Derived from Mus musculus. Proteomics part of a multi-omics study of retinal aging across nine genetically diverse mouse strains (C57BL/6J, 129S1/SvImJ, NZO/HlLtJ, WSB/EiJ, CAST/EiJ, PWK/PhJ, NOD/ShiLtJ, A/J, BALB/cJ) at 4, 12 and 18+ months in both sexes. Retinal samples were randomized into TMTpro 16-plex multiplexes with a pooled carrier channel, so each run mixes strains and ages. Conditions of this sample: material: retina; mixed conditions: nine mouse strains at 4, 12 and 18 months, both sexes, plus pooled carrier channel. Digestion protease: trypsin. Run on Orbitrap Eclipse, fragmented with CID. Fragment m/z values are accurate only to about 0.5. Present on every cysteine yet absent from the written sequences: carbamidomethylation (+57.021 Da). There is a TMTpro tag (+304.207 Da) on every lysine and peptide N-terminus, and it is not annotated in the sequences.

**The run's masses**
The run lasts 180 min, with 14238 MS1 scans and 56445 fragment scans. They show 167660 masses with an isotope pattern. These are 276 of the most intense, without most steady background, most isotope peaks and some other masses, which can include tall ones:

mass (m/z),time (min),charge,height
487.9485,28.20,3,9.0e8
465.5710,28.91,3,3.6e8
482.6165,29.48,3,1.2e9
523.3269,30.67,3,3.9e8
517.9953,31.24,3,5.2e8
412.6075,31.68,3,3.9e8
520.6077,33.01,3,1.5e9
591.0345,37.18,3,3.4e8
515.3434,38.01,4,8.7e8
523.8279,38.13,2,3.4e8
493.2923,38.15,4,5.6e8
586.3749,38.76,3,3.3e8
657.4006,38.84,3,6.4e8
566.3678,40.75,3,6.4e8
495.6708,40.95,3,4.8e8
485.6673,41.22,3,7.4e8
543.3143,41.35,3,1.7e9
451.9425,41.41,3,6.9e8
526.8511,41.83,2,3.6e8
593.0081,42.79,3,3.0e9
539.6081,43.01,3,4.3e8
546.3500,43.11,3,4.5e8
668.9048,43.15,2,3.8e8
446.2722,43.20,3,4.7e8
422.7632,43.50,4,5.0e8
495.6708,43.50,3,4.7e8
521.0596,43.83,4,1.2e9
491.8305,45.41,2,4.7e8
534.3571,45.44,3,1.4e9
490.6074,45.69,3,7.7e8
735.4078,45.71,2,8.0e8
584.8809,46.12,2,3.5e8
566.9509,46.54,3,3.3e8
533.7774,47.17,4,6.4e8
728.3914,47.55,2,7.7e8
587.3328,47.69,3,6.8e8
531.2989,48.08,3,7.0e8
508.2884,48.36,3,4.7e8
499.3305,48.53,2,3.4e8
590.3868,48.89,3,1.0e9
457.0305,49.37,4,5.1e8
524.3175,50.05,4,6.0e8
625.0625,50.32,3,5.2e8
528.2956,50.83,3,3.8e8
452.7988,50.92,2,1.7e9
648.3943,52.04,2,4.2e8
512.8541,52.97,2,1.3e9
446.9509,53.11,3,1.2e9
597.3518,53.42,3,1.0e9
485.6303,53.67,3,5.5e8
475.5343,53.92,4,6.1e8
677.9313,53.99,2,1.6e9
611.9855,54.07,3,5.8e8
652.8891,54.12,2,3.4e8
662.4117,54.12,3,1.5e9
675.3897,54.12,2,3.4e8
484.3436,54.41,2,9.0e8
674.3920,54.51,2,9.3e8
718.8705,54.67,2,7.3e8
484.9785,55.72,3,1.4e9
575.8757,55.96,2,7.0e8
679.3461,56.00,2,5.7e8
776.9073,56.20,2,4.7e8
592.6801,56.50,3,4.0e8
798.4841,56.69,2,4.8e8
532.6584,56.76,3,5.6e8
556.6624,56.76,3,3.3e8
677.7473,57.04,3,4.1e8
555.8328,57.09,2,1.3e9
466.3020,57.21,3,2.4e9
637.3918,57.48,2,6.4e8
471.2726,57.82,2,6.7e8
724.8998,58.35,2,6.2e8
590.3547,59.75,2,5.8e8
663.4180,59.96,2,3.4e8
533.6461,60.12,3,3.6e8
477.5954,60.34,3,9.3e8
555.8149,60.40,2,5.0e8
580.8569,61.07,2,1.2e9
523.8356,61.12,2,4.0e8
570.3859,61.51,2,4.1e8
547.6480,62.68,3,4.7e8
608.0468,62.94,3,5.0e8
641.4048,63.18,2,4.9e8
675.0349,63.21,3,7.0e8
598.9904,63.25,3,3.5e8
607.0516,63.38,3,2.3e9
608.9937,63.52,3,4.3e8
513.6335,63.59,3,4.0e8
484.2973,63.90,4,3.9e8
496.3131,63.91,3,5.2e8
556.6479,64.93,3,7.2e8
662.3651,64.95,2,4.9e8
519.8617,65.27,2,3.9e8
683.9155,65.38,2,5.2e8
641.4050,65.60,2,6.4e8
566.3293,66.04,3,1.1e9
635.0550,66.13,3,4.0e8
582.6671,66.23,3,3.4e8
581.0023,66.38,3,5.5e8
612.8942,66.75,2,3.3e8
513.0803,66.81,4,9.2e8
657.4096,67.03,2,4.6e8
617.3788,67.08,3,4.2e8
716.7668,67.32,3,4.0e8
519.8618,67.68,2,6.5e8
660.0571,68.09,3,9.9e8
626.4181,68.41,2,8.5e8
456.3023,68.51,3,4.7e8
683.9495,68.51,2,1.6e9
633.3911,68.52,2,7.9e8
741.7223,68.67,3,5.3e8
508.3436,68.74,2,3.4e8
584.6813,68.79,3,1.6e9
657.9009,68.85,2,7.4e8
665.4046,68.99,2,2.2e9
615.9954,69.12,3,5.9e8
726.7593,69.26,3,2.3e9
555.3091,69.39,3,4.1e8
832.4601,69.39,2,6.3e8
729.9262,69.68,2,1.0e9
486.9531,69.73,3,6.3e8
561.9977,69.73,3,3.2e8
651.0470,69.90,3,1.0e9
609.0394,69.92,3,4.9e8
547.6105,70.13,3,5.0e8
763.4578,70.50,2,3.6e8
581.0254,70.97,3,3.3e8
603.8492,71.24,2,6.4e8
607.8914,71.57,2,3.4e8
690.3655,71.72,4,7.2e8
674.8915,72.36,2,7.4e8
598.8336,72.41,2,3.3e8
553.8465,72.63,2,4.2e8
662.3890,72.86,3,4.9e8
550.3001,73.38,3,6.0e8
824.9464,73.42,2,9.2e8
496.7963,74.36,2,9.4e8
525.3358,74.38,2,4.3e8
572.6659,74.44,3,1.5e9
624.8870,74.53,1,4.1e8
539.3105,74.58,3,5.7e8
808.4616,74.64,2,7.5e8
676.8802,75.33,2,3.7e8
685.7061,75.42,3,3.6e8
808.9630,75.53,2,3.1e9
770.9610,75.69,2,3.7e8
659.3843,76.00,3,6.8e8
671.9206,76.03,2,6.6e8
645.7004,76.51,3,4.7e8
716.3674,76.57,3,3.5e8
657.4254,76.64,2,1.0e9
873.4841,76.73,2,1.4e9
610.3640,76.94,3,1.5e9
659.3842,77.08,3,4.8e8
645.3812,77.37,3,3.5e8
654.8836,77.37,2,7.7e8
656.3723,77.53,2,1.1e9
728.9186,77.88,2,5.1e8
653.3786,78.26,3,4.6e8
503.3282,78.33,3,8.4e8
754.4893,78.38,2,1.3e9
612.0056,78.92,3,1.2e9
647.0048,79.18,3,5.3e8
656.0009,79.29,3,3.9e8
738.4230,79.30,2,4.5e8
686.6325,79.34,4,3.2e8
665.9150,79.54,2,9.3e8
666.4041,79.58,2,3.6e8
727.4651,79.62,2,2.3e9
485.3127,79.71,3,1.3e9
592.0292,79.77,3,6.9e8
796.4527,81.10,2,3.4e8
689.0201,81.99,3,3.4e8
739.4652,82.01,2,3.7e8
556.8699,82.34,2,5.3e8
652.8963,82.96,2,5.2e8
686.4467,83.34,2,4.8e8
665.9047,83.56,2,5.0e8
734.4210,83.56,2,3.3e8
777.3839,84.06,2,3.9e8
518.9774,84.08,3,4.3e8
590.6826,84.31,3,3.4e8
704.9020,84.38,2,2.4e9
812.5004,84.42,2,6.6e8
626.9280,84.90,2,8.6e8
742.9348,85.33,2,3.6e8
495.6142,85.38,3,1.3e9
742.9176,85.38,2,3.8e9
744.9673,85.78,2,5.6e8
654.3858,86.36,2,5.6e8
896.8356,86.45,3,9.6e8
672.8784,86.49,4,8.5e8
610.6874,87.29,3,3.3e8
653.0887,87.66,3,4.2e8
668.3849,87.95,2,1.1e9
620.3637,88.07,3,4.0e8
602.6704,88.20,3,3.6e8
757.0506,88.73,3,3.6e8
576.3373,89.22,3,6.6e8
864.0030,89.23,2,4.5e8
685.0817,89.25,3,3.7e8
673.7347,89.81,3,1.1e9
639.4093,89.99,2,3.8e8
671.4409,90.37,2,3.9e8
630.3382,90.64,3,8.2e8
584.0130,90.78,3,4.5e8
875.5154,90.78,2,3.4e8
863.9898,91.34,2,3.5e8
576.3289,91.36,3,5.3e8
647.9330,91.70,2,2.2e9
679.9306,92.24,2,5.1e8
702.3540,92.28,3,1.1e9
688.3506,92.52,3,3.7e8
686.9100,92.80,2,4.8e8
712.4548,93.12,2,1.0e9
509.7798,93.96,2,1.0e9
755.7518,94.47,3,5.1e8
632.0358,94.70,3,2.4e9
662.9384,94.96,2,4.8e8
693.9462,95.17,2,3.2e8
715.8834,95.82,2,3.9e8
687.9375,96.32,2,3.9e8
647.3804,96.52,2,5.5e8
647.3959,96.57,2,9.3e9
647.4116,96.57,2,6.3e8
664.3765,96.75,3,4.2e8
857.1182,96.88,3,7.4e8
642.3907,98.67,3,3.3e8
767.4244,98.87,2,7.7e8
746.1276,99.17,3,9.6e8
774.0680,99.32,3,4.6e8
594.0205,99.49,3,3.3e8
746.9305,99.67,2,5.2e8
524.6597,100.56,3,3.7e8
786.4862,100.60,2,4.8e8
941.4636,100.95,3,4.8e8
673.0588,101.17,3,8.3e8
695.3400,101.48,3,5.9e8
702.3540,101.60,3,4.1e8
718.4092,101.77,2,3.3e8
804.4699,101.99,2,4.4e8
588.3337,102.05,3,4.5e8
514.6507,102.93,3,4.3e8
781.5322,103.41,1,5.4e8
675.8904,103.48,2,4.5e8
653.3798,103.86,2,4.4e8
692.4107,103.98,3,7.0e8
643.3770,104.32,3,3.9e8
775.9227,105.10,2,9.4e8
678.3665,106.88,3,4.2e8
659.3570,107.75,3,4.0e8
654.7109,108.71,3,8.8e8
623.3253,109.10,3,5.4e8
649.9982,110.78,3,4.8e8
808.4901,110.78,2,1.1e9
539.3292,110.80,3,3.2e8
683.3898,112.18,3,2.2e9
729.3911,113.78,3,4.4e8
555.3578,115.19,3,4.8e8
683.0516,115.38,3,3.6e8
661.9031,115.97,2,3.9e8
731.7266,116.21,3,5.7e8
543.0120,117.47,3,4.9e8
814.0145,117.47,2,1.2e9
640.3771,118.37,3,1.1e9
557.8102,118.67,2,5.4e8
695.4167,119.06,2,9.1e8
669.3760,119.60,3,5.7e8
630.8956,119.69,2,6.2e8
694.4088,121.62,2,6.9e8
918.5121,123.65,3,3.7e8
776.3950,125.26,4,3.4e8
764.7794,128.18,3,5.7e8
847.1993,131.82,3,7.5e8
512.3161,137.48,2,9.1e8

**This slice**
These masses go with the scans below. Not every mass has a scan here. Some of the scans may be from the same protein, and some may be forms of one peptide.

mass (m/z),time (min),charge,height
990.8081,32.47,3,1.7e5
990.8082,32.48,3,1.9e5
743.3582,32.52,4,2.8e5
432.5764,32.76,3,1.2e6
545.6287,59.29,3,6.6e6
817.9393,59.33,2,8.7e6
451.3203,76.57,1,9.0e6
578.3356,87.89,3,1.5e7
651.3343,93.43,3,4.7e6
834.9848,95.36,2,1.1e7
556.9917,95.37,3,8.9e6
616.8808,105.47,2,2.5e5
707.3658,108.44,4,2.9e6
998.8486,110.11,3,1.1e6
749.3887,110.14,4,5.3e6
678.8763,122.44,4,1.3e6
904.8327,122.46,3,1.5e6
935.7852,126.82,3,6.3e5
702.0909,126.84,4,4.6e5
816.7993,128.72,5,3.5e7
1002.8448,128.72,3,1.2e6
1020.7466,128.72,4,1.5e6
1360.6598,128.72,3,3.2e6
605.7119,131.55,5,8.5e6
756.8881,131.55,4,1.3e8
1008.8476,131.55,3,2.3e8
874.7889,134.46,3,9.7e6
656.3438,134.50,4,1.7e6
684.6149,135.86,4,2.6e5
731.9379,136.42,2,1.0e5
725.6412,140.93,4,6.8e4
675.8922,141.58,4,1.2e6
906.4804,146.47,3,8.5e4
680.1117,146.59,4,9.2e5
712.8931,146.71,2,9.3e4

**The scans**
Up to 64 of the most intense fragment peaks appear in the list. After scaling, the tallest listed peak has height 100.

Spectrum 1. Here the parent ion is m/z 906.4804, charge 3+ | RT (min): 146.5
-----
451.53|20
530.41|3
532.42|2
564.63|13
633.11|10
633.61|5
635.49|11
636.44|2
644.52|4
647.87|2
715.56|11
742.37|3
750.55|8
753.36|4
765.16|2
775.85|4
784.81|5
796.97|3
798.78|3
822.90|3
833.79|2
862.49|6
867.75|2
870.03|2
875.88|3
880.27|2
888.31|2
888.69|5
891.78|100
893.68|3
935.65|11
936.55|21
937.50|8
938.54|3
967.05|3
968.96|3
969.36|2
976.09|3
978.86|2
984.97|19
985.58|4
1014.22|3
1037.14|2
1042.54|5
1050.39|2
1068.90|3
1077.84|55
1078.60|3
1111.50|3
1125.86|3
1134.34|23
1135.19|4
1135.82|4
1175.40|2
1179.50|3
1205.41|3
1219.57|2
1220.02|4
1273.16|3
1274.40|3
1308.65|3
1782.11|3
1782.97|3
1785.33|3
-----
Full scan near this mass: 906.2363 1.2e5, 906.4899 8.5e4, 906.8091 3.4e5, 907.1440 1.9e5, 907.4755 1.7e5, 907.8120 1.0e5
Best hit: LLLAGYDD(-18.01)FNCNVWDALK
Reliability: more likely than not
Other candidates: LLLAGYD(-18.01)DFNCNVWDALK (less likely)
The site of the modification is ambiguous.
From: Guanine nucleotide-binding protein G(I)/G(S)/G(T) subunit beta-1 (Gnb1, P62874)
Peak identities (first sequence): [(891.78, "b13^2+"), (1077.84, "b16^2+"), (1134.34, "b17^2+"), (936.55, "y5"), (451.53, "y1"), (984.97, "b14^2+"), (564.63, "y2"), (935.65, "b6"), (715.56, "b4"), (635.49, "y3"), (937.50, "y5 iso1"), (750.55, "y4"), (644.52, "b3"), (647.87, "b9^2+"), (636.44, "y3 iso1")]

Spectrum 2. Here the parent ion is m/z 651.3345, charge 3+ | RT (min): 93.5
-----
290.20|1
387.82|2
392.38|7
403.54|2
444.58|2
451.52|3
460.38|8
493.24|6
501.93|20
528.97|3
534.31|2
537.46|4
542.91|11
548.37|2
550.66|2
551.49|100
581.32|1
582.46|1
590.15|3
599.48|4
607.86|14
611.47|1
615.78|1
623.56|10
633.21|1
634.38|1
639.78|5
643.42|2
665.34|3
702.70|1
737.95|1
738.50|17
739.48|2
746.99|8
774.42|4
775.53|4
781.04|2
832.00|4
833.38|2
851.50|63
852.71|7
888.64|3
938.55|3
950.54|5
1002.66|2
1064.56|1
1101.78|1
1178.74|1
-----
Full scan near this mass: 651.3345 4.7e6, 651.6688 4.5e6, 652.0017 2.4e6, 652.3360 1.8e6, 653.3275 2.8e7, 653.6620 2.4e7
Best hit: SPPGMNNVLDYGLDR
Reliability: almost certain
Other candidates: none found
From: Regulator of G-protein signaling 9 (Rgs9, O54828)
Peak identities: [(551.49, "b8^2+"), (851.50, "y7"), (501.93, "b7^2+"), (738.50, "y6"), (607.86, "b9^2+"), (623.56, "y5"), (460.38, "y4"), (746.99, "b11^2+"), (392.38, "b1"), (950.54, "y8"), (774.42, "b5"), (832.00, "b13^2+"), (665.34, "b10^2+"), (888.64, "b6"), (590.15, "y10^2+"), (1002.66, "b7"), (739.48, "y6 iso1"), (1178.74, "y10")]

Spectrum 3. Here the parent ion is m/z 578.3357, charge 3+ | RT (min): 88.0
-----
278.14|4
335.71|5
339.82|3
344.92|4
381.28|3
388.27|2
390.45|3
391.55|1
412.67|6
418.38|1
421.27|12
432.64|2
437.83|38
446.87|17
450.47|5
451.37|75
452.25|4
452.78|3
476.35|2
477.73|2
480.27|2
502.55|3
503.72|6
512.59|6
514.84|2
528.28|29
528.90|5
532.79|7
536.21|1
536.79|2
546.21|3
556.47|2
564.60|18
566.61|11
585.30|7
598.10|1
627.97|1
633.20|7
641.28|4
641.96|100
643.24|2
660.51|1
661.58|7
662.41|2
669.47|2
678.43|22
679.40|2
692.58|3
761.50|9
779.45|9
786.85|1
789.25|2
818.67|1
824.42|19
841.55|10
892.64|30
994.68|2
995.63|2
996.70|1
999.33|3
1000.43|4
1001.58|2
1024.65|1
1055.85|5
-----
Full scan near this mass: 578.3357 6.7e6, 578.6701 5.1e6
Best hit: NICSIYNLK
Reliability: almost certain
Other candidates: none found
From: Guanine nucleotide-binding protein G(I)/G(S)/G(T) subunit beta-1 (Gnb1, P62874) (or a close relative)
Peak identities: [(641.96, "b8^2+"), (451.37, "y1"), (437.83, "b5-H2O^2+"), (892.64, "b5"), (528.28, "b6^2+"), (678.43, "y3"), (564.60, "y2"), (446.87, "b5^2+"), (421.27, "y4^2+"), (841.55, "y4"), (761.50, "b4-H2O"), (779.45, "b4"), (661.58, "y3-NH3"), (452.25, "y1 iso1"), (339.82, "y3^2+"), (390.45, "b4^2+"), (692.58, "b3"), (679.40, "y3 iso1"), (662.41, "y3-NH3 iso1")]

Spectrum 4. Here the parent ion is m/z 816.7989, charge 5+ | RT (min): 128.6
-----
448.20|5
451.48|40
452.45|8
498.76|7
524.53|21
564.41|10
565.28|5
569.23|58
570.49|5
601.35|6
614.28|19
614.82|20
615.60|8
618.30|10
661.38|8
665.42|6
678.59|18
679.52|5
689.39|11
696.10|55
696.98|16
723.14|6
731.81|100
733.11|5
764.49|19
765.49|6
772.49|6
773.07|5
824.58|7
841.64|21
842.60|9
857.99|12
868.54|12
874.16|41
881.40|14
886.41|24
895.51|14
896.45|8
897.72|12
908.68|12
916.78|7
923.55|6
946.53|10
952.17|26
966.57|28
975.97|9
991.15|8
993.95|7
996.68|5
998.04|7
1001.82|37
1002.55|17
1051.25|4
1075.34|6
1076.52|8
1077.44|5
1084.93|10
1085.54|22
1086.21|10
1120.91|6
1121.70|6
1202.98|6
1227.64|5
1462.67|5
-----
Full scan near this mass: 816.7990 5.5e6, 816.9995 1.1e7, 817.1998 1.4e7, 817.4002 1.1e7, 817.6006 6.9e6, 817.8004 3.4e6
Against scan 3, the neutral mass is about 2346.97 Da heavier. Recurring here: scan 3's y1, y2, y3 and y4.
Best hit: SSWVMTCAYAPSGNYVACGGLDNICSIYNLK
Reliability: almost certain
Other candidates: none found
From: Guanine nucleotide-binding protein G(I)/G(S)/G(T) subunit beta-1 (Gnb1, P62874) (or a close relative)
Peak identities: [(696.10, "b9^2+"), (451.48, "y1"), (1001.82, "y15^2+"), (841.64, "y4"), (764.49, "b4"), (678.59, "y3"), (895.51, "b5"), (564.41, "y2"), (842.60, "y4 iso1"), (452.45, "y1 iso1"), (896.45, "b5 iso1"), (824.58, "y4-NH3"), (601.35, "y7^2+"), (772.49, "y10^2+"), (665.42, "b3"), (765.49, "b4 iso1"), (679.52, "y3 iso1"), (996.68, "b6"), (1462.67, "y24^2+"), (565.28, "y2 iso1"), (1227.64, "b8"), (1051.25, "y16^2+")]

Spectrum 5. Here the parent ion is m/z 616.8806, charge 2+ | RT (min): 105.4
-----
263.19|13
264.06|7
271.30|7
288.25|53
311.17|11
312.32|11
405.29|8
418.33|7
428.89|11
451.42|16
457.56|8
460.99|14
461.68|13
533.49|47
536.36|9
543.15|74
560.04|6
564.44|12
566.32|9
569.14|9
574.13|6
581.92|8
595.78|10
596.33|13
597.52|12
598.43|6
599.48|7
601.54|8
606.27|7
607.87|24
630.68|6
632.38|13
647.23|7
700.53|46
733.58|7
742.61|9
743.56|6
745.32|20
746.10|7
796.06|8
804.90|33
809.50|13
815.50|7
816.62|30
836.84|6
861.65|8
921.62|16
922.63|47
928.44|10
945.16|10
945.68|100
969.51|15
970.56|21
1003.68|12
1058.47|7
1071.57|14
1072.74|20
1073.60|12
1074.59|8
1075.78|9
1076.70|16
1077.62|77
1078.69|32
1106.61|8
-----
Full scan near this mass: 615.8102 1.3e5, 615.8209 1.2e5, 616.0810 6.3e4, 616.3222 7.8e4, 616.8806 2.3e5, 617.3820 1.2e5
Best hit: LDVLAELR
Reliability: almost certain
Other candidates: none found
From: Golgb1 protein (Golgb1, B2RWW2)
Peak identities: [(945.68, "b6"), (288.25, "y2"), (533.49, "b2"), (700.53, "y6"), (816.62, "b5"), (607.87, "precursor-H2O^2+"), (632.38, "b3"), (601.54, "y5"), (271.30, "y2-NH3"), (815.50, "y7"), (418.33, "b1")]

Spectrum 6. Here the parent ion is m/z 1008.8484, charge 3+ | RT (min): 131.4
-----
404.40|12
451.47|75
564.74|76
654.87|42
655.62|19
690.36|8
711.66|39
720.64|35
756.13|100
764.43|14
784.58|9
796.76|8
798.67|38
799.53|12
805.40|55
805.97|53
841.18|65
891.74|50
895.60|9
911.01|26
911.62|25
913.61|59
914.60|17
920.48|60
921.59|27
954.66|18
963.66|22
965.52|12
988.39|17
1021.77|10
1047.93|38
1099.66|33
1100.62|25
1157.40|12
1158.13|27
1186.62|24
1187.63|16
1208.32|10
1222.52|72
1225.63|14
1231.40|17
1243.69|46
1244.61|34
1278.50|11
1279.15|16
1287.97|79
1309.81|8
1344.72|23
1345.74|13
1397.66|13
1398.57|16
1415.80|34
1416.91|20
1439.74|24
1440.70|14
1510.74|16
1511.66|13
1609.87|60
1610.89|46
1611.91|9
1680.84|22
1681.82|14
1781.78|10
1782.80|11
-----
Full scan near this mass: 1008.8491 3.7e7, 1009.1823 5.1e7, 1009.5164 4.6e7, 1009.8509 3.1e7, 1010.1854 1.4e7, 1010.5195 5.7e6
Best hit: VSCLGVTDDGMAVATGSWDSFLK
Reliability: almost certain
Other candidates: none found
From: Guanine nucleotide-binding protein G(I)/G(S)/G(T) subunit beta-1 (Gnb1, P62874) (or a close relative)
Peak identities: [(756.13, "b12^2+"), (1287.97, "b22^2+"), (564.74, "y2"), (451.47, "y1"), (841.18, "b14^2+"), (1609.87, "b13"), (913.61, "y5"), (805.40, "b13^2+"), (891.74, "b15^2+"), (1610.89, "b13 iso1"), (1243.69, "y8"), (711.66, "y3"), (798.67, "y4"), (720.64, "b11^2+"), (1244.61, "y8 iso1"), (1415.80, "y10"), (1099.66, "y6"), (911.01, "b16-H2O^2+"), (1100.62, "y6 iso1"), (1186.62, "y7"), (1439.74, "b11"), (1344.72, "y9"), (963.66, "b17^2+"), (1680.84, "b14"), (1416.91, "y10 iso1"), (954.66, "b17-H2O^2+"), (914.60, "y5 iso1"), (1231.40, "b21^2+"), (1510.74, "b12"), (1225.63, "y8-H2O"), (1681.82, "b14 iso1"), (1440.70, "b11 iso1"), (764.43, "b4"), (1345.74, "y9 iso1"), (1511.66, "b12 iso1"), (404.40, "b1"), (799.53, "y4 iso1"), (1782.80, "b15 iso1"), (1781.78, "b15"), (1021.77, "b7"), (784.58, "y12-H2O^2+"), (895.60, "y5-H2O"), (796.76, "b13-H2O^2+")]

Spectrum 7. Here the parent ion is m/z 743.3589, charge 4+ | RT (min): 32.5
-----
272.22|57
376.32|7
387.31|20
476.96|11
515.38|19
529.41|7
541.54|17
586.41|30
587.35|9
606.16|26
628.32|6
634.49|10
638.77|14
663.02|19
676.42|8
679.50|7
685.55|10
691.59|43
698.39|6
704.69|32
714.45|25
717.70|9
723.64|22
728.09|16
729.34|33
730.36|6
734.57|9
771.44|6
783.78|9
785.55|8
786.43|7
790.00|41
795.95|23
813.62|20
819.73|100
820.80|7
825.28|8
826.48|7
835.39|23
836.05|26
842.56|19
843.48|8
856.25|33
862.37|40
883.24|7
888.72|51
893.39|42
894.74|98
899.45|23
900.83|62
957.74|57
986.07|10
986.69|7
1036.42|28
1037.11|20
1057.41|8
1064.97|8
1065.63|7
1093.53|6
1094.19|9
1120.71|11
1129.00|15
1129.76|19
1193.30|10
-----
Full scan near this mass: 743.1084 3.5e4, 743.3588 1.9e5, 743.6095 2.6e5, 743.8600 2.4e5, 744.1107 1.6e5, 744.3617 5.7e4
Best hit: ASGKEEGGCGQDEGTGGAQAQDPR
Reliability: almost certain
Other candidates: none found
From: Chloride intracellular channel protein 6 (Clic6, Q8BHB9)
Peak identities: [(272.22, "y2"), (957.74, "b13^2+"), (893.39, "b12^2+"), (586.41, "y5"), (606.16, "b6^2+"), (714.45, "y6"), (899.45, "y9"), (387.31, "y3"), (515.38, "y4"), (663.02, "b8^2+"), (842.56, "y8"), (541.54, "b5^2+"), (1129.00, "b18^2+"), (476.96, "b4^2+"), (986.07, "b14^2+"), (1193.30, "b19^2+"), (634.49, "b7^2+"), (587.35, "y5 iso1"), (1064.97, "b16^2+"), (785.55, "y7"), (376.32, "b1"), (529.41, "y11^2+"), (1093.53, "b17^2+"), (771.44, "b10^2+")]

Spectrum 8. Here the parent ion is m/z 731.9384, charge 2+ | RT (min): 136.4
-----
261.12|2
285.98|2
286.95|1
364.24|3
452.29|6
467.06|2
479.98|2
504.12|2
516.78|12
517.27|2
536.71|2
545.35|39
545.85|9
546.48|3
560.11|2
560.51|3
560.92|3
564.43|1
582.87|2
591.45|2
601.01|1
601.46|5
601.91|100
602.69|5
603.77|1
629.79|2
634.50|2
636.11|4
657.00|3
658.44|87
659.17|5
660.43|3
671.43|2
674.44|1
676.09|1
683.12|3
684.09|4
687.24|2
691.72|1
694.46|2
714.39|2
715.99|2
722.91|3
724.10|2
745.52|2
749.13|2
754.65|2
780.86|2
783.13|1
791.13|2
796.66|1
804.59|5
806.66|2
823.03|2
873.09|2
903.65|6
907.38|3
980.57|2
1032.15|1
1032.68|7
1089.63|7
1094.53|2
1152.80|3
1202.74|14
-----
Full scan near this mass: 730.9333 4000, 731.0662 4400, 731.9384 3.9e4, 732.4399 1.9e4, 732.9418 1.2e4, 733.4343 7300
Best hit: ATITIVEGILE
Reliability: highly likely
Other candidates: none found
From: Transmembrane glycoprotein NMB (Gpnmb, Q99P91)
Peak identities: [(1202.74, "b9"), (1089.63, "b8"), (1032.68, "b7"), (903.65, "b6"), (804.59, "b5"), (722.91, "precursor-H2O^2+"), (261.12, "y2")]

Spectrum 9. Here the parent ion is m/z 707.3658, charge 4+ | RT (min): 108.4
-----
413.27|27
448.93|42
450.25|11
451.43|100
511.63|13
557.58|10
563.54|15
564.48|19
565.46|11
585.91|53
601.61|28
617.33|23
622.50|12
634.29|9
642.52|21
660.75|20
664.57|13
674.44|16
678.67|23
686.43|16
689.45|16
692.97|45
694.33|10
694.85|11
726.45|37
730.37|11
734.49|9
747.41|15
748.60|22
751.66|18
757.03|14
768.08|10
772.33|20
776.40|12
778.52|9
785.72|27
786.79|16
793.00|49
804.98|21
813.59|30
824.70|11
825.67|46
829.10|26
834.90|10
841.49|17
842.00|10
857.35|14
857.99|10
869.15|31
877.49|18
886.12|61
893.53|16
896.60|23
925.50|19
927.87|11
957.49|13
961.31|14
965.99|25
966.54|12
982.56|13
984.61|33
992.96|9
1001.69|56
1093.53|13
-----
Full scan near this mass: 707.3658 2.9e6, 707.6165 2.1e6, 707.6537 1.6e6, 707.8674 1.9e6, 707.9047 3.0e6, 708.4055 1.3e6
Compared with scan 3, this peptide measures about 1093.45 Da heavier. The peaks in common include scan 3's y1, y2, y3 and y4. Moved by the same mass, divided by the ion's charge: scan 3's y3^2+ to 886.12 (y13^2+ here).
Best hit: SGNYVACGGLDNICSIYNLK
Reliability: almost certain
Other candidates: none found
From: Guanine nucleotide-binding protein G(I)/G(S)/G(T) subunit beta-1 (Gnb1, P62874) (or a close relative)
Peak identities: [(451.43, "y1"), (886.12, "y13^2+"), (1001.69, "y15^2+"), (825.67, "b5"), (726.45, "b4"), (984.61, "b16-H2O^2+"), (813.59, "b13^2+"), (829.10, "y11^2+"), (965.99, "y14^2+"), (896.60, "b6"), (678.67, "y3"), (642.52, "b10^2+"), (564.48, "y2"), (841.49, "y4"), (893.53, "b14^2+"), (563.54, "b3"), (757.03, "b12^2+")]

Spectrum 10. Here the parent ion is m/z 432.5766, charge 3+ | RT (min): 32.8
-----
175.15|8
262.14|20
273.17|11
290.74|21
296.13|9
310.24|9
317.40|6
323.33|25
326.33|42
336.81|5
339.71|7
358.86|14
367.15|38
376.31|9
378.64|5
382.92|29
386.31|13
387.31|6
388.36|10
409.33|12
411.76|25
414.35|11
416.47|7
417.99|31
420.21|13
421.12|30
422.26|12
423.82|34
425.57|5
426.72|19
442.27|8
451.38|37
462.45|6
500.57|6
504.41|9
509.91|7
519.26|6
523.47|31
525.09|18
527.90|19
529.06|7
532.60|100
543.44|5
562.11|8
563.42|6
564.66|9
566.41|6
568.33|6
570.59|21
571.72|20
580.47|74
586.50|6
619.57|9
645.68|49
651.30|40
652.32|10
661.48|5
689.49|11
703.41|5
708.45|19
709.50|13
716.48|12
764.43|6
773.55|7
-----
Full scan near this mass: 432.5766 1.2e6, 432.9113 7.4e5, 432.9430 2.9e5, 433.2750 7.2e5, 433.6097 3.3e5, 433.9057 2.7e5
Best hit: AGVLAGHD(-18.01)NR
Reliability: highly likely
Other candidates: none found
From: Guanine nucleotide-binding protein G(I)/G(S)/G(T) subunit beta-1 (Gnb1, P62874) (or a close relative)
Peak identities: [(532.60, "b3"), (580.47, "y5"), (645.68, "b4"), (326.33, "y6^2+"), (651.30, "y6"), (523.47, "y4"), (382.92, "y7^2+"), (290.74, "y5^2+"), (358.86, "b5^2+"), (386.31, "y3"), (716.48, "b5"), (652.32, "y6 iso1"), (504.41, "b8^2+ or a3"), (376.31, "b1"), (773.55, "b6"), (764.43, "y7")]

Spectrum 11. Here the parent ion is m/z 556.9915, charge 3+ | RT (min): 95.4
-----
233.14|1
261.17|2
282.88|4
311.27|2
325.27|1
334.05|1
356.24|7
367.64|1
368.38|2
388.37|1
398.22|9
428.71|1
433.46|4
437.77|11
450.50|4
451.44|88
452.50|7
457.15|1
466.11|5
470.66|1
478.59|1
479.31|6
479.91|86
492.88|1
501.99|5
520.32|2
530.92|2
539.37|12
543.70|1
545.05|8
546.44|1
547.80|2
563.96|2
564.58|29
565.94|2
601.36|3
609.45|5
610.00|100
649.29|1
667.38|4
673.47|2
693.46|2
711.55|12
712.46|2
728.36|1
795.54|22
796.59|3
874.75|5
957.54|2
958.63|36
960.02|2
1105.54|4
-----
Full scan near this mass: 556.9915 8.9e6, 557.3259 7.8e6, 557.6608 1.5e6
Best hit: QSFQYFLK
Reliability: almost certain
Other candidates: none found
From: Regulator of G-protein signaling 9 (Rgs9, O54828)
Peak identities: [(610.00, "b7^2+"), (451.44, "y1"), (479.91, "b5^2+"), (958.63, "b5"), (564.58, "y2"), (795.54, "b4"), (711.55, "y3"), (437.77, "y4^2+"), (398.22, "b4^2+"), (452.50, "y1 iso1"), (356.24, "y3^2+"), (501.99, "y5^2+"), (874.75, "y4"), (282.88, "y2^2+"), (1105.54, "b6"), (667.38, "b3"), (796.59, "b4 iso1"), (712.46, "y3 iso1")]

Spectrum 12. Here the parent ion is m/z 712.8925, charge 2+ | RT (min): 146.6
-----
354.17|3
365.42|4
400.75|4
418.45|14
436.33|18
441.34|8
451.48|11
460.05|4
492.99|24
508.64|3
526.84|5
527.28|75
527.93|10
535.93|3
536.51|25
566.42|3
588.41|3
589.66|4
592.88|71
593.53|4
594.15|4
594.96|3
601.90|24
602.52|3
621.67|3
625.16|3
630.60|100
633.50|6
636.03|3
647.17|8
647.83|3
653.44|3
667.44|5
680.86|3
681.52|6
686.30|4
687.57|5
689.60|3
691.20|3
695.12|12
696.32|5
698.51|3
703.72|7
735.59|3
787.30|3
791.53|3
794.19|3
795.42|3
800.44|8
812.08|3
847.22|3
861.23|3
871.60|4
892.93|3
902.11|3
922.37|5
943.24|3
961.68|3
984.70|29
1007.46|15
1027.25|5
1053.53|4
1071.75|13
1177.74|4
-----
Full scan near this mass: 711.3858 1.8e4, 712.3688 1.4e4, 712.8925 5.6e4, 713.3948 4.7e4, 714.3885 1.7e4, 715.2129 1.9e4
Best hit: IPDVAALSMGF
Reliability: almost certain
Other candidates: none found
From: Renin receptor (Atp6ap2, Q9CYN9)
Peak identities: [(630.60, "b3"), (984.70, "b7"), (1007.46, "y10"), (418.45, "b1"), (1071.75, "b8"), (441.34, "y4"), (800.44, "b5"), (871.60, "b6"), (354.17, "y3"), (602.52, "a3")]

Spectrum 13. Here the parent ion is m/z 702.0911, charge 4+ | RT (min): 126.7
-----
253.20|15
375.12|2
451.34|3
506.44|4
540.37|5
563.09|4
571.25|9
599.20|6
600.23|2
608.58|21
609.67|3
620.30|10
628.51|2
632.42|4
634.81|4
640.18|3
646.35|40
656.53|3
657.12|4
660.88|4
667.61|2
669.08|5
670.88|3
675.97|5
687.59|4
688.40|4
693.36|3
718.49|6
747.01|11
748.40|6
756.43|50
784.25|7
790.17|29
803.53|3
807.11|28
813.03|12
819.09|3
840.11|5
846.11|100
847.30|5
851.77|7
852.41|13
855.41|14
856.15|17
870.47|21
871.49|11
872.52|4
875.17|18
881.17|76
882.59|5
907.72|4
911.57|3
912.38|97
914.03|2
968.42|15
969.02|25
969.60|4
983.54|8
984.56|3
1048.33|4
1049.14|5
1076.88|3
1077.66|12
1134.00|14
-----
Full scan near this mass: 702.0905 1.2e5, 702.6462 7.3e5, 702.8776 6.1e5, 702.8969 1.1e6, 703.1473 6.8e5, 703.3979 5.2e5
Best hit: ADQELMTYSHDNIICGITSVSF
Reliability: highly likely
Other candidates: none found
From: Guanine nucleotide-binding protein G(I)/G(S)/G(T) subunit beta-1 (Gnb1, P62874)
Peak identities: [(912.38, "b13^2+"), (870.47, "y8"), (253.20, "y2"), (968.42, "b14^2+"), (1134.00, "b17^2+"), (855.41, "b12^2+"), (852.41, "y8-H2O"), (871.49, "y8 iso1"), (983.54, "y9"), (748.40, "b4"), (540.37, "y5"), (907.72, "y16^2+"), (984.56, "y9 iso1")]

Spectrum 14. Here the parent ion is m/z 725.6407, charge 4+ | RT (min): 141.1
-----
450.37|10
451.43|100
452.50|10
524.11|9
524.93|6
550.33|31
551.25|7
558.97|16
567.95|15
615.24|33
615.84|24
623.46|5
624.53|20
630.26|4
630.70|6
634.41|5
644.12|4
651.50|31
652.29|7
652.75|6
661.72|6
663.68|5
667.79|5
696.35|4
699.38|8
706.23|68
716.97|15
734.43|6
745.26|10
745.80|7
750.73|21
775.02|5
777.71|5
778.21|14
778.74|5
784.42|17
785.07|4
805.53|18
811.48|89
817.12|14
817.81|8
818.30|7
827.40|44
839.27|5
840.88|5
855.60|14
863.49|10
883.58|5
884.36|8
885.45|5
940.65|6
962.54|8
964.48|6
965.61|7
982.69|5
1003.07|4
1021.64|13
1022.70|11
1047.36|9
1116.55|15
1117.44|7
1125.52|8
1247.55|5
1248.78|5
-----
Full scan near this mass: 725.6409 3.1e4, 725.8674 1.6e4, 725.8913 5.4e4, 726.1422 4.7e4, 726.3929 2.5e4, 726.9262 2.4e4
Best hit: FADDMYSLYGGNAVVELVTVK
Reliability: almost certain
Other candidates: none found
From: Renin receptor (Atp6ap2, Q9CYN9)
Peak identities: [(451.43, "y1"), (706.23, "b9^2+"), (827.40, "y13^2+"), (550.33, "y2"), (651.50, "y3"), (750.73, "y4"), (624.53, "b8^2+"), (716.97, "y11^2+"), (567.95, "b7^2+"), (855.60, "b13^2+"), (863.49, "y5"), (1047.36, "b6"), (884.36, "b5"), (745.80, "y12^2+"), (551.25, "y2 iso1"), (734.43, "b10^2+"), (883.58, "y14^2+"), (1247.55, "b8"), (885.45, "b5 iso1")]

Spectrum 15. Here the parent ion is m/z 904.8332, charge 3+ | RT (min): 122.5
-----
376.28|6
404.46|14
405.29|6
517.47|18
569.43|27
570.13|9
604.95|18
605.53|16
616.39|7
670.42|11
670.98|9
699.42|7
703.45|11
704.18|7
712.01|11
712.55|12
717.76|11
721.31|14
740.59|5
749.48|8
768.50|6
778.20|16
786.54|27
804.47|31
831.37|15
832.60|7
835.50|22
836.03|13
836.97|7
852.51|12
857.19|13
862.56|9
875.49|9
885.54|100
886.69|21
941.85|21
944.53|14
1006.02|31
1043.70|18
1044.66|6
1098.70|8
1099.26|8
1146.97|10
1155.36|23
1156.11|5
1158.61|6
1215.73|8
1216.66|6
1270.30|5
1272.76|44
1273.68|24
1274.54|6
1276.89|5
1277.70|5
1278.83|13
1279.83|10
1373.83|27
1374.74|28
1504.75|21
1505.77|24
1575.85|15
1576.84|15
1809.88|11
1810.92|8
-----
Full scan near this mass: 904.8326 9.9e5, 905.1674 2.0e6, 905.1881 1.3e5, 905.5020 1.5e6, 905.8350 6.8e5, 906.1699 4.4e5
Best hit: VLVTSVPHAMTGGDVLQWITQR
Reliability: almost certain
Other candidates: none found
From: Regulator of G-protein signaling 9 (Rgs9, O54828)
Peak identities: [(1272.76, "y11"), (804.47, "b5"), (1006.02, "b17^2+"), (1374.74, "y12 iso1"), (1373.83, "y12"), (569.43, "b8^2+"), (786.54, "b5-H2O"), (1505.77, "y13 iso1"), (1273.68, "y11 iso1"), (1155.36, "y21^2+ or b19^2+"), (835.50, "b14^2+"), (941.85, "b16^2+"), (1504.75, "y13"), (517.47, "y4 or b2"), (1043.70, "y8"), (604.95, "b9^2+"), (778.20, "b13^2+"), (831.37, "y6"), (1575.85, "y14"), (1576.84, "y14 iso1"), (721.31, "b11^2+"), (944.53, "y7"), (404.46, "b1 or y3"), (857.19, "y15^2+"), (712.01, "b11-H2O^2+"), (670.42, "b10^2+"), (717.76, "b4"), (703.45, "y5"), (1809.88, "y16"), (1098.70, "y20^2+ or b18^2+"), (1215.73, "y10"), (1810.92, "y16 iso1"), (749.48, "b12^2+"), (616.39, "b3"), (699.42, "b4-H2O"), (1044.66, "y8 iso1"), (1216.66, "y10 iso1"), (376.28, "a1"), (1158.61, "y9"), (740.59, "b12-H2O^2+")]

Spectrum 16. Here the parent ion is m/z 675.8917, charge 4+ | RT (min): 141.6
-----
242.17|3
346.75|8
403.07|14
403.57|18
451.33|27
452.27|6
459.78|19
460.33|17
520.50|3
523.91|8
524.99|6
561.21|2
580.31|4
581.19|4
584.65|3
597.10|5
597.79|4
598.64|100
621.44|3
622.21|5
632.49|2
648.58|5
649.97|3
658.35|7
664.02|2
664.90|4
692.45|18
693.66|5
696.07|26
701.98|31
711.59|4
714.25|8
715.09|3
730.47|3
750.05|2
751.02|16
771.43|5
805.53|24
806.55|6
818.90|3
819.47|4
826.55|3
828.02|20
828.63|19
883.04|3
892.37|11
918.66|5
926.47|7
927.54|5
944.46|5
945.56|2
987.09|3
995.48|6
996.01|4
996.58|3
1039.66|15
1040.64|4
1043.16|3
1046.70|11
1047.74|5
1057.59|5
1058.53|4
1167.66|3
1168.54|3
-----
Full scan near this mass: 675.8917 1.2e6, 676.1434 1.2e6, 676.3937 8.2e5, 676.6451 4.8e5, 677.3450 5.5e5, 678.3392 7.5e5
Best hit: TSQAILQPVLAAEDFTIFK
Reliability: highly likely
Other candidates: none found
From: Cilia- and flagella-associated protein 36 (Cfap36, Q8C6E0)
Peak identities: [(598.64, "y2"), (451.33, "y1"), (805.53, "b5"), (828.02, "y12^2+"), (459.78, "b6^2+"), (692.45, "b4"), (403.57, "b5^2+"), (1046.70, "b7"), (892.37, "y13^2+"), (523.91, "b7^2+"), (806.55, "b5 iso1"), (452.27, "y1 iso1"), (1047.74, "b7 iso1"), (918.66, "b6"), (1057.59, "y6-NH3"), (711.59, "y3"), (621.44, "b3")]

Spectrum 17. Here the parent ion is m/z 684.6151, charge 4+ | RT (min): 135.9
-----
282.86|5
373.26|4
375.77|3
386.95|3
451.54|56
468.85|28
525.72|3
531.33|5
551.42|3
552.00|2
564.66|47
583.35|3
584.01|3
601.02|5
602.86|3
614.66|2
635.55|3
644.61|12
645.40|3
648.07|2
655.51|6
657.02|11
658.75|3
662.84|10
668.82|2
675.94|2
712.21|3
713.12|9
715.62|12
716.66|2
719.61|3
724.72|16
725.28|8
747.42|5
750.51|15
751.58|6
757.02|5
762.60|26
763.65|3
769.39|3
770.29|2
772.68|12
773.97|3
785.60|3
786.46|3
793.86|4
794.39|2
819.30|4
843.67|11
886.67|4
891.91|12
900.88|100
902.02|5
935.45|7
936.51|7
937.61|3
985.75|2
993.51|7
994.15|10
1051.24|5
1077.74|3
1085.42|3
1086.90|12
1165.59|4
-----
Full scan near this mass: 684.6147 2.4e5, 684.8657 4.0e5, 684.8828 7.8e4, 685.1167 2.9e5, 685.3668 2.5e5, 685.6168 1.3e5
Best hit: LLLAGYDDFNCNVWDALK
Reliability: almost certain
Other candidates: none found
From: Guanine nucleotide-binding protein G(I)/G(S)/G(T) subunit beta-1 (Gnb1, P62874)
Peak identities: [(900.88, "b13^2+ or y12^2+"), (451.54, "y1"), (564.66, "y2"), (750.51, "y4"), (715.62, "b4"), (772.68, "b5"), (644.61, "b3"), (1086.90, "b16^2+"), (657.02, "b9^2+"), (843.67, "y11^2+"), (751.58, "y4 iso1"), (1051.24, "b15^2+"), (635.55, "y3"), (716.66, "b4 iso1")]

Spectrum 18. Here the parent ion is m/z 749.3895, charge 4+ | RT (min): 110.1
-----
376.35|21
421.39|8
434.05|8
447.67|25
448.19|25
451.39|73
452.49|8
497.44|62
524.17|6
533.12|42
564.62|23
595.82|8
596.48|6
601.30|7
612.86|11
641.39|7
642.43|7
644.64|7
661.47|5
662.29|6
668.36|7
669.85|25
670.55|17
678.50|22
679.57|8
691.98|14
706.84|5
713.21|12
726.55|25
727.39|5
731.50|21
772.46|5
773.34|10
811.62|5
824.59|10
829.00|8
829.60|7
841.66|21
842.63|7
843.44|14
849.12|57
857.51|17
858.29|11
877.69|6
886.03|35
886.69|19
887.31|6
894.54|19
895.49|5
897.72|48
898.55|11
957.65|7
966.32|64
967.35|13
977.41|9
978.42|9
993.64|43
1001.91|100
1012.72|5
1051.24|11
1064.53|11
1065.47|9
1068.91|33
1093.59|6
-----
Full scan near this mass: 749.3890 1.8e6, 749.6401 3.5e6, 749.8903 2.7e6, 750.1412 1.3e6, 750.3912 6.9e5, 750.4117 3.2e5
Relative to scan 9, the neutral mass is about 168.09 Da heavier. Recurring here: scan 9's y1, y2, y3, y4, y11^2+, y13^2+, y14^2+ and y15^2+. Moved by the same mass, divided by the ion's charge: scan 9's b3 to 731.50 (b5 here), b4 to 894.54 (b6 here), b5 to 993.64 (b7 here), b6 to 1064.53 (b8 here), b10^2+ to 726.55 (b12^2+ here).
Best hit: APSGNYVACGGLDNICSIYNLK
Reliability: almost certain
Other candidates: none found
From: Guanine nucleotide-binding protein G(I)/G(S)/G(T) subunit beta-1 (Gnb1, P62874) (or a close relative)
Peak identities: [(1001.91, "y15^2+"), (451.39, "y1"), (966.32, "y14^2+"), (497.44, "b7^2+"), (897.72, "b15^2+"), (993.64, "b7"), (533.12, "b8^2+"), (886.03, "y13^2+"), (726.55, "b12^2+"), (669.85, "b11^2+"), (564.62, "y2"), (678.50, "y3"), (841.66, "y4"), (731.50, "b5"), (376.35, "b1"), (894.54, "b6"), (857.51, "y12^2+"), (1064.53, "b8"), (1051.24, "y16^2+"), (824.59, "y4-NH3"), (977.41, "b16^2+"), (1065.47, "b8 iso1"), (421.39, "y4^2+"), (829.00, "y11^2+"), (452.49, "y1 iso1"), (679.57, "y3 iso1"), (842.63, "y4 iso1"), (772.46, "y10^2+"), (895.49, "b6 iso1")]

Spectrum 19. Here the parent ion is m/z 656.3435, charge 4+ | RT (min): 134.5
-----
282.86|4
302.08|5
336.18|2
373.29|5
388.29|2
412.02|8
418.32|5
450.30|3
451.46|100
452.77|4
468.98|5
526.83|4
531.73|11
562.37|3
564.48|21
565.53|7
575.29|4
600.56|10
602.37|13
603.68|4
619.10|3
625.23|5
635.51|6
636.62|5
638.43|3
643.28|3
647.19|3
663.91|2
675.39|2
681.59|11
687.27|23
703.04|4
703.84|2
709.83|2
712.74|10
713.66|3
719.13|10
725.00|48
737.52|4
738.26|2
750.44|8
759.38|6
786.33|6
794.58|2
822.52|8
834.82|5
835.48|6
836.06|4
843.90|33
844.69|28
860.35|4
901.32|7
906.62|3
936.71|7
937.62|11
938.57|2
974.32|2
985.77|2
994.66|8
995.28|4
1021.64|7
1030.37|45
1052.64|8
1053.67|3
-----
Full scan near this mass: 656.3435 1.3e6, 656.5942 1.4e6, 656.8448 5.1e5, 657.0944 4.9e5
Compared with scan 17, this peptide measures about 113.09 Da lighter. Shared peaks include scan 17's y1, y2, y3 and y4. Moved by the same mass, divided by the ion's charge: that scan's b4 to 602.37 (b3 here), b9^2+ to 600.56 (b8^2+ here), b16^2+ to 1030.37 (b15^2+ here).
Best hit: LLAGYDDFNCNVWDALK
Reliability: almost certain
Other candidates: none found
From: Guanine nucleotide-binding protein G(I)/G(S)/G(T) subunit beta-1 (Gnb1, P62874)
Peak identities: [(451.46, "y1"), (1030.37, "b15^2+"), (843.90, "b12^2+ or y11^2+"), (564.48, "y2"), (602.37, "b3"), (937.62, "b6"), (600.56, "b8^2+"), (712.74, "y9^2+"), (822.52, "b5"), (750.44, "y4"), (1052.64, "b7"), (936.71, "y5"), (565.53, "y2 iso1"), (635.51, "y3"), (418.32, "b1"), (1053.67, "b7 iso1"), (938.57, "b6 iso1")]

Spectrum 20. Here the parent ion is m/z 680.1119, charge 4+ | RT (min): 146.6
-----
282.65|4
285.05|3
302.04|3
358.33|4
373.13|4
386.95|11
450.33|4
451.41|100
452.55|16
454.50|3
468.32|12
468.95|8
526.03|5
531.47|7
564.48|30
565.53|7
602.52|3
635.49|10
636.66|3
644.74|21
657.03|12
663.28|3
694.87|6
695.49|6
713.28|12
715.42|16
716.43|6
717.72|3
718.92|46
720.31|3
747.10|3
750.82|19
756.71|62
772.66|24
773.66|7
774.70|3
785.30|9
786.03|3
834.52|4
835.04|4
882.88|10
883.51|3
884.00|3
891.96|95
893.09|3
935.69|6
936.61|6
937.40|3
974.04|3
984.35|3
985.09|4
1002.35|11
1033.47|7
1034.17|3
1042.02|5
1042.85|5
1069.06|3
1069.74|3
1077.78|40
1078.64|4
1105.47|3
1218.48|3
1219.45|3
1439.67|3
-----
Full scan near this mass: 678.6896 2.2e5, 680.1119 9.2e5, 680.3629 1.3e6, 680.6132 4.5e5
Against scan 17, this peptide measures about 18.01 Da lighter. The peaks in common include scan 17's b3, b4, b5, y1, y2 and y3. Shifted by that mass, divided by the ion's charge: that scan's b15^2+ to 1042.02, b16^2+ to 1077.78, y11^2+ to 834.52.
Best hit: LLLAGYDD(-18.01)FNCNVWDALK
Reliability: more likely than not
Other candidates: LLLAGYD(-18.01)DFNCNVWDALK (less likely)
The site of the modification is ambiguous.
From: Guanine nucleotide-binding protein G(I)/G(S)/G(T) subunit beta-1 (Gnb1, P62874), if the peptide is right
Peak identities (first sequence): [(451.41, "y1"), (891.96, "y12^2+"), (1077.78, "b16^2+"), (564.48, "y2"), (772.66, "b5"), (644.74, "b3"), (452.55, "y1 iso1"), (715.42, "b4"), (1002.35, "y14^2+"), (386.95, "b5^2+"), (635.49, "y3"), (785.30, "b11^2+"), (531.47, "b2"), (773.66, "b5 iso1"), (565.53, "y2 iso1"), (716.43, "b4 iso1"), (935.69, "b6"), (1042.02, "b15^2+"), (834.52, "y11^2+"), (636.66, "y3 iso1"), (786.03, "y10^2+")]

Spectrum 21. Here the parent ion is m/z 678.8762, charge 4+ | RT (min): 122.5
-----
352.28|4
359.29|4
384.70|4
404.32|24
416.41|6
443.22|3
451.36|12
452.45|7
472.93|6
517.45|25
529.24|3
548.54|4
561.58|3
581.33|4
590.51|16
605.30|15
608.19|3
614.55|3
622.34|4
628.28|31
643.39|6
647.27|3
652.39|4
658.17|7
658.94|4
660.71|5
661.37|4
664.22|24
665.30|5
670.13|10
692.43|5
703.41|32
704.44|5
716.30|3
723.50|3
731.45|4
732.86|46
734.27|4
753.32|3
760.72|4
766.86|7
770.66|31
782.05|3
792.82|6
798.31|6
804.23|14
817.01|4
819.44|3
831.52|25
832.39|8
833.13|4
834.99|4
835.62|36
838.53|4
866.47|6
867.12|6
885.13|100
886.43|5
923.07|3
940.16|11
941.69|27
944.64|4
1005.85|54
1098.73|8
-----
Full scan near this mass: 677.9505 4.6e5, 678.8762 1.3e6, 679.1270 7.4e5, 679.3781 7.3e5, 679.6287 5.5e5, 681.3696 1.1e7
The same neutral mass as scan 15, at another charge and at about the same time. Shared peaks include scan 15's b9^2+, b14^2+, b16^2+, b17^2+, y5, y6 and y7.
Best hit: VLVTSVPHAMTGGDVLQWITQR
Reliability: almost certain
Other candidates: none found
From: Regulator of G-protein signaling 9 (Rgs9, O54828)
Peak identities: [(885.13, "b15^2+"), (1005.85, "b17^2+"), (732.86, "y20^3+"), (835.62, "b14^2+"), (703.41, "y5"), (770.66, "y21^3+"), (941.69, "b16^2+"), (831.52, "y6"), (517.45, "b2 or y4"), (404.32, "y3 or b1"), (605.30, "b9^2+"), (832.39, "y6 iso1"), (704.44, "y5 iso1"), (944.64, "y7")]

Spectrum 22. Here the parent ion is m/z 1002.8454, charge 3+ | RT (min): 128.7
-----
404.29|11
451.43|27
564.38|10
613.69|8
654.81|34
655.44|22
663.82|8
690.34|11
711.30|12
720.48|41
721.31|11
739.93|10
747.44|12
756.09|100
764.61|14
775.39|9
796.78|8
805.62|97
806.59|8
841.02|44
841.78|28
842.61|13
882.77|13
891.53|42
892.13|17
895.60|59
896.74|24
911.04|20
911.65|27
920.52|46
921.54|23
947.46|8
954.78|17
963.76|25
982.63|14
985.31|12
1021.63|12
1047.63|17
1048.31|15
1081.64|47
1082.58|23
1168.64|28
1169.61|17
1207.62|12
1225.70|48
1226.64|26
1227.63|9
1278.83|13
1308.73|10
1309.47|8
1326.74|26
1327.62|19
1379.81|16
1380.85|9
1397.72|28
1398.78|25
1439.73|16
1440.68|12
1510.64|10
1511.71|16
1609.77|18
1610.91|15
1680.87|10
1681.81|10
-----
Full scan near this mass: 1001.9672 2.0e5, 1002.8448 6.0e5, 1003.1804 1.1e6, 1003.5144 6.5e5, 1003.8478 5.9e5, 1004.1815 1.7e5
Against scan 6, the neutral mass is about 18.01 Da lighter. Recurring here: scan 6's b13, b13^2+, b14, b14^2+, b15^2+, b17^2+, y1 and y2. Moved by the same mass, divided by the ion's charge: that scan's b22^2+ to 1278.83, y5 to 895.60, y6 to 1081.64, y7 to 1168.64, y8 to 1225.70.
Best hit: VSCLGVTDDGMAVATGSWD(-18.01)SFLK
Reliability: about even
Other candidates: VSCLGVTDDGMAVATGSWDS(-18.01)FLK (less likely)
The site of the modification is ambiguous.
From: Guanine nucleotide-binding protein G(I)/G(S)/G(T) subunit beta-1 (Gnb1, P62874) (or a close relative)
Peak identities (first sequence): [(756.09, "b12^2+"), (805.62, "b13^2+"), (895.60, "y5"), (1225.70, "y8"), (1081.64, "y6"), (920.52, "b6"), (841.02, "b14^2+"), (891.53, "b15^2+"), (720.48, "b11^2+"), (654.81, "b10^2+"), (1168.64, "y7"), (1397.72, "y10"), (451.43, "y1"), (1226.64, "y8 iso1"), (1326.74, "y9"), (1398.78, "y10 iso1"), (963.76, "b17^2+"), (896.74, "y5 iso1"), (921.54, "b6 iso1"), (1082.58, "y6 iso1"), (911.04, "b16-H2O^2+"), (1327.62, "y9 iso1"), (1609.77, "b13"), (1047.63, "b18-H2O^2+"), (1169.61, "y7 iso1"), (1379.81, "y10-H2O"), (1439.73, "b11"), (1610.91, "b13 iso1"), (764.61, "b4"), (1278.83, "b22^2+"), (1021.63, "b7"), (1440.68, "b11 iso1"), (404.29, "b1"), (1308.73, "b10 or y9-H2O"), (1510.64, "b12"), (739.93, "y11-H2O^2+"), (1681.81, "b14 iso1"), (1680.87, "b14"), (564.38, "y2"), (1380.85, "y10-H2O iso1"), (613.69, "y8^2+")]

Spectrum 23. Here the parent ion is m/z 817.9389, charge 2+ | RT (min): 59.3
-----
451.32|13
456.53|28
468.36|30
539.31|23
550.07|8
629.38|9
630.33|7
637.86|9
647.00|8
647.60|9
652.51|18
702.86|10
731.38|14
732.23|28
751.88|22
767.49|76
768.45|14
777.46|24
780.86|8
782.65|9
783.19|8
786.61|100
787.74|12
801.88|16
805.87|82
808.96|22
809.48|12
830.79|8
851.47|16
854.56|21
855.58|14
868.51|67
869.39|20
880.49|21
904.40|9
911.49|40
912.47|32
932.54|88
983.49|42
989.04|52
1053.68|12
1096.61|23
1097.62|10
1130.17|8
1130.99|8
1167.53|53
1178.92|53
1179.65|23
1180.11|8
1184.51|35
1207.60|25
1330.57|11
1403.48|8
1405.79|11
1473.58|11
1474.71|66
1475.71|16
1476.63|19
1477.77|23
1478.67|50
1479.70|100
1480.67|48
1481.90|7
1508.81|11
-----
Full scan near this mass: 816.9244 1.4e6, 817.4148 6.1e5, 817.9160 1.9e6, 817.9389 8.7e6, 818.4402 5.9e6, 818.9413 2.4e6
Best hit: YALDCQEK
Reliability: almost certain
Other candidates: none found
From: Regulator of G-protein signaling 9 (Rgs9, O54828)
Peak identities: [(767.49, "b4"), (868.51, "y4"), (1167.53, "y7"), (983.49, "y5"), (1184.51, "b7"), (468.36, "b1"), (1096.61, "y6"), (539.31, "b2"), (808.96, "precursor-H2O^2+"), (869.39, "y4 iso1"), (652.51, "b3"), (851.47, "y4-NH3"), (768.45, "b4 iso1"), (451.32, "y1"), (1097.62, "y6 iso1")]

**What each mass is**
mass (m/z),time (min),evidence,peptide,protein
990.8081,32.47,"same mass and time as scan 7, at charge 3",ASGKEEGGCGQDEGTGGAQAQDPR,Clic6
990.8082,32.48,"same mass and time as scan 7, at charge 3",ASGKEEGGCGQDEGTGGAQAQDPR,Clic6
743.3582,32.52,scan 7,ASGKEEGGCGQDEGTGGAQAQDPR,Clic6
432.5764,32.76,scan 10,AGVLAGHD(-18.01)NR,Gnb1 (or a close relative)
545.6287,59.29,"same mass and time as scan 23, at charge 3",YALDCQEK,Rgs9
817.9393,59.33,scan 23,YALDCQEK,Rgs9
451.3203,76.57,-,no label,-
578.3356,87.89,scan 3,NICSIYNLK,Gnb1 (or a close relative)
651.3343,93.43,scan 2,SPPGMNNVLDYGLDR,Rgs9
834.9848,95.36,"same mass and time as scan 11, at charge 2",QSFQYFLK,Rgs9
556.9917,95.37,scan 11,QSFQYFLK,Rgs9
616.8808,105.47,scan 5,LDVLAELR,Golgb1
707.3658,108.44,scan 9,SGNYVACGGLDNICSIYNLK,Gnb1 (or a close relative)
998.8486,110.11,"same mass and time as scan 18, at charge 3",APSGNYVACGGLDNICSIYNLK,Gnb1 (or a close relative)
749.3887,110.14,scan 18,APSGNYVACGGLDNICSIYNLK,Gnb1 (or a close relative)
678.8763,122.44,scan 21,VLVTSVPHAMTGGDVLQWITQR,Rgs9
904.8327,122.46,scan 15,VLVTSVPHAMTGGDVLQWITQR,Rgs9
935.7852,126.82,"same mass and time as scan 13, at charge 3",ADQELMTYSHDNIICGITSVSF,Gnb1
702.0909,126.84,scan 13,ADQELMTYSHDNIICGITSVSF,Gnb1
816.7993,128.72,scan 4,SSWVMTCAYAPSGNYVACGGLDNICSIYNLK,Gnb1 (or a close relative)
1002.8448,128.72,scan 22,VSCLGVTDDGMAVATGSWD(-18.01)SFLK (site uncertain),Gnb1 (or a close relative)
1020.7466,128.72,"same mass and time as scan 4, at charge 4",SSWVMTCAYAPSGNYVACGGLDNICSIYNLK,Gnb1 (or a close relative)
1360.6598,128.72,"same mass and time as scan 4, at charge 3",SSWVMTCAYAPSGNYVACGGLDNICSIYNLK,Gnb1 (or a close relative)
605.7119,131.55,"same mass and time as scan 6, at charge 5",VSCLGVTDDGMAVATGSWDSFLK,Gnb1 (or a close relative)
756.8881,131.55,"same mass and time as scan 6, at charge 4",VSCLGVTDDGMAVATGSWDSFLK,Gnb1 (or a close relative)
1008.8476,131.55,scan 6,VSCLGVTDDGMAVATGSWDSFLK,Gnb1 (or a close relative)
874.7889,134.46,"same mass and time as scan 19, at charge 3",LLAGYDDFNCNVWDALK,Gnb1
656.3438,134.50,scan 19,LLAGYDDFNCNVWDALK,Gnb1
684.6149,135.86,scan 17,LLLAGYDDFNCNVWDALK,Gnb1
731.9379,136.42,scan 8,ATITIVEGILE,Gpnmb
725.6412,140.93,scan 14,FADDMYSLYGGNAVVELVTVK,Atp6ap2
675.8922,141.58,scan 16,TSQAILQPVLAAEDFTIFK,Cfap36
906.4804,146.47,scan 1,LLLAGYDD(-18.01)FNCNVWDALK (site uncertain),Gnb1
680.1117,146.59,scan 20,LLLAGYDD(-18.01)FNCNVWDALK (uncertain),"Gnb1, if the peptide is right"
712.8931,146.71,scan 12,IPDVAALSMGF,Atp6ap2

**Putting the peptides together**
- Scans 1, 3, 4, 6, 9, 10, 13, 17, 18, 19 and 22: 9 peptides of Guanine nucleotide-binding protein G(I)/G(S)/G(T) subunit beta-1 (Gnb1, P62874). These scans cover residues 97-127, 257-278, 284-301 and 305-337 of its 340 residues. 6 of the peptides could also come from a close relative. Scan 20 may belong here too.
- Scans 2, 11, 15, 21 and 23: 4 peptides of Regulator of G-protein signaling 9 (Rgs9, O54828). These scans cover residues 41-62, 178-185, 193-207 and 311-318 of its 675 residues.
- Scans 12 and 14: 2 peptides of Renin receptor (Atp6ap2, Q9CYN9). These scans cover residues 43-53 and 248-268 of its 350 residues.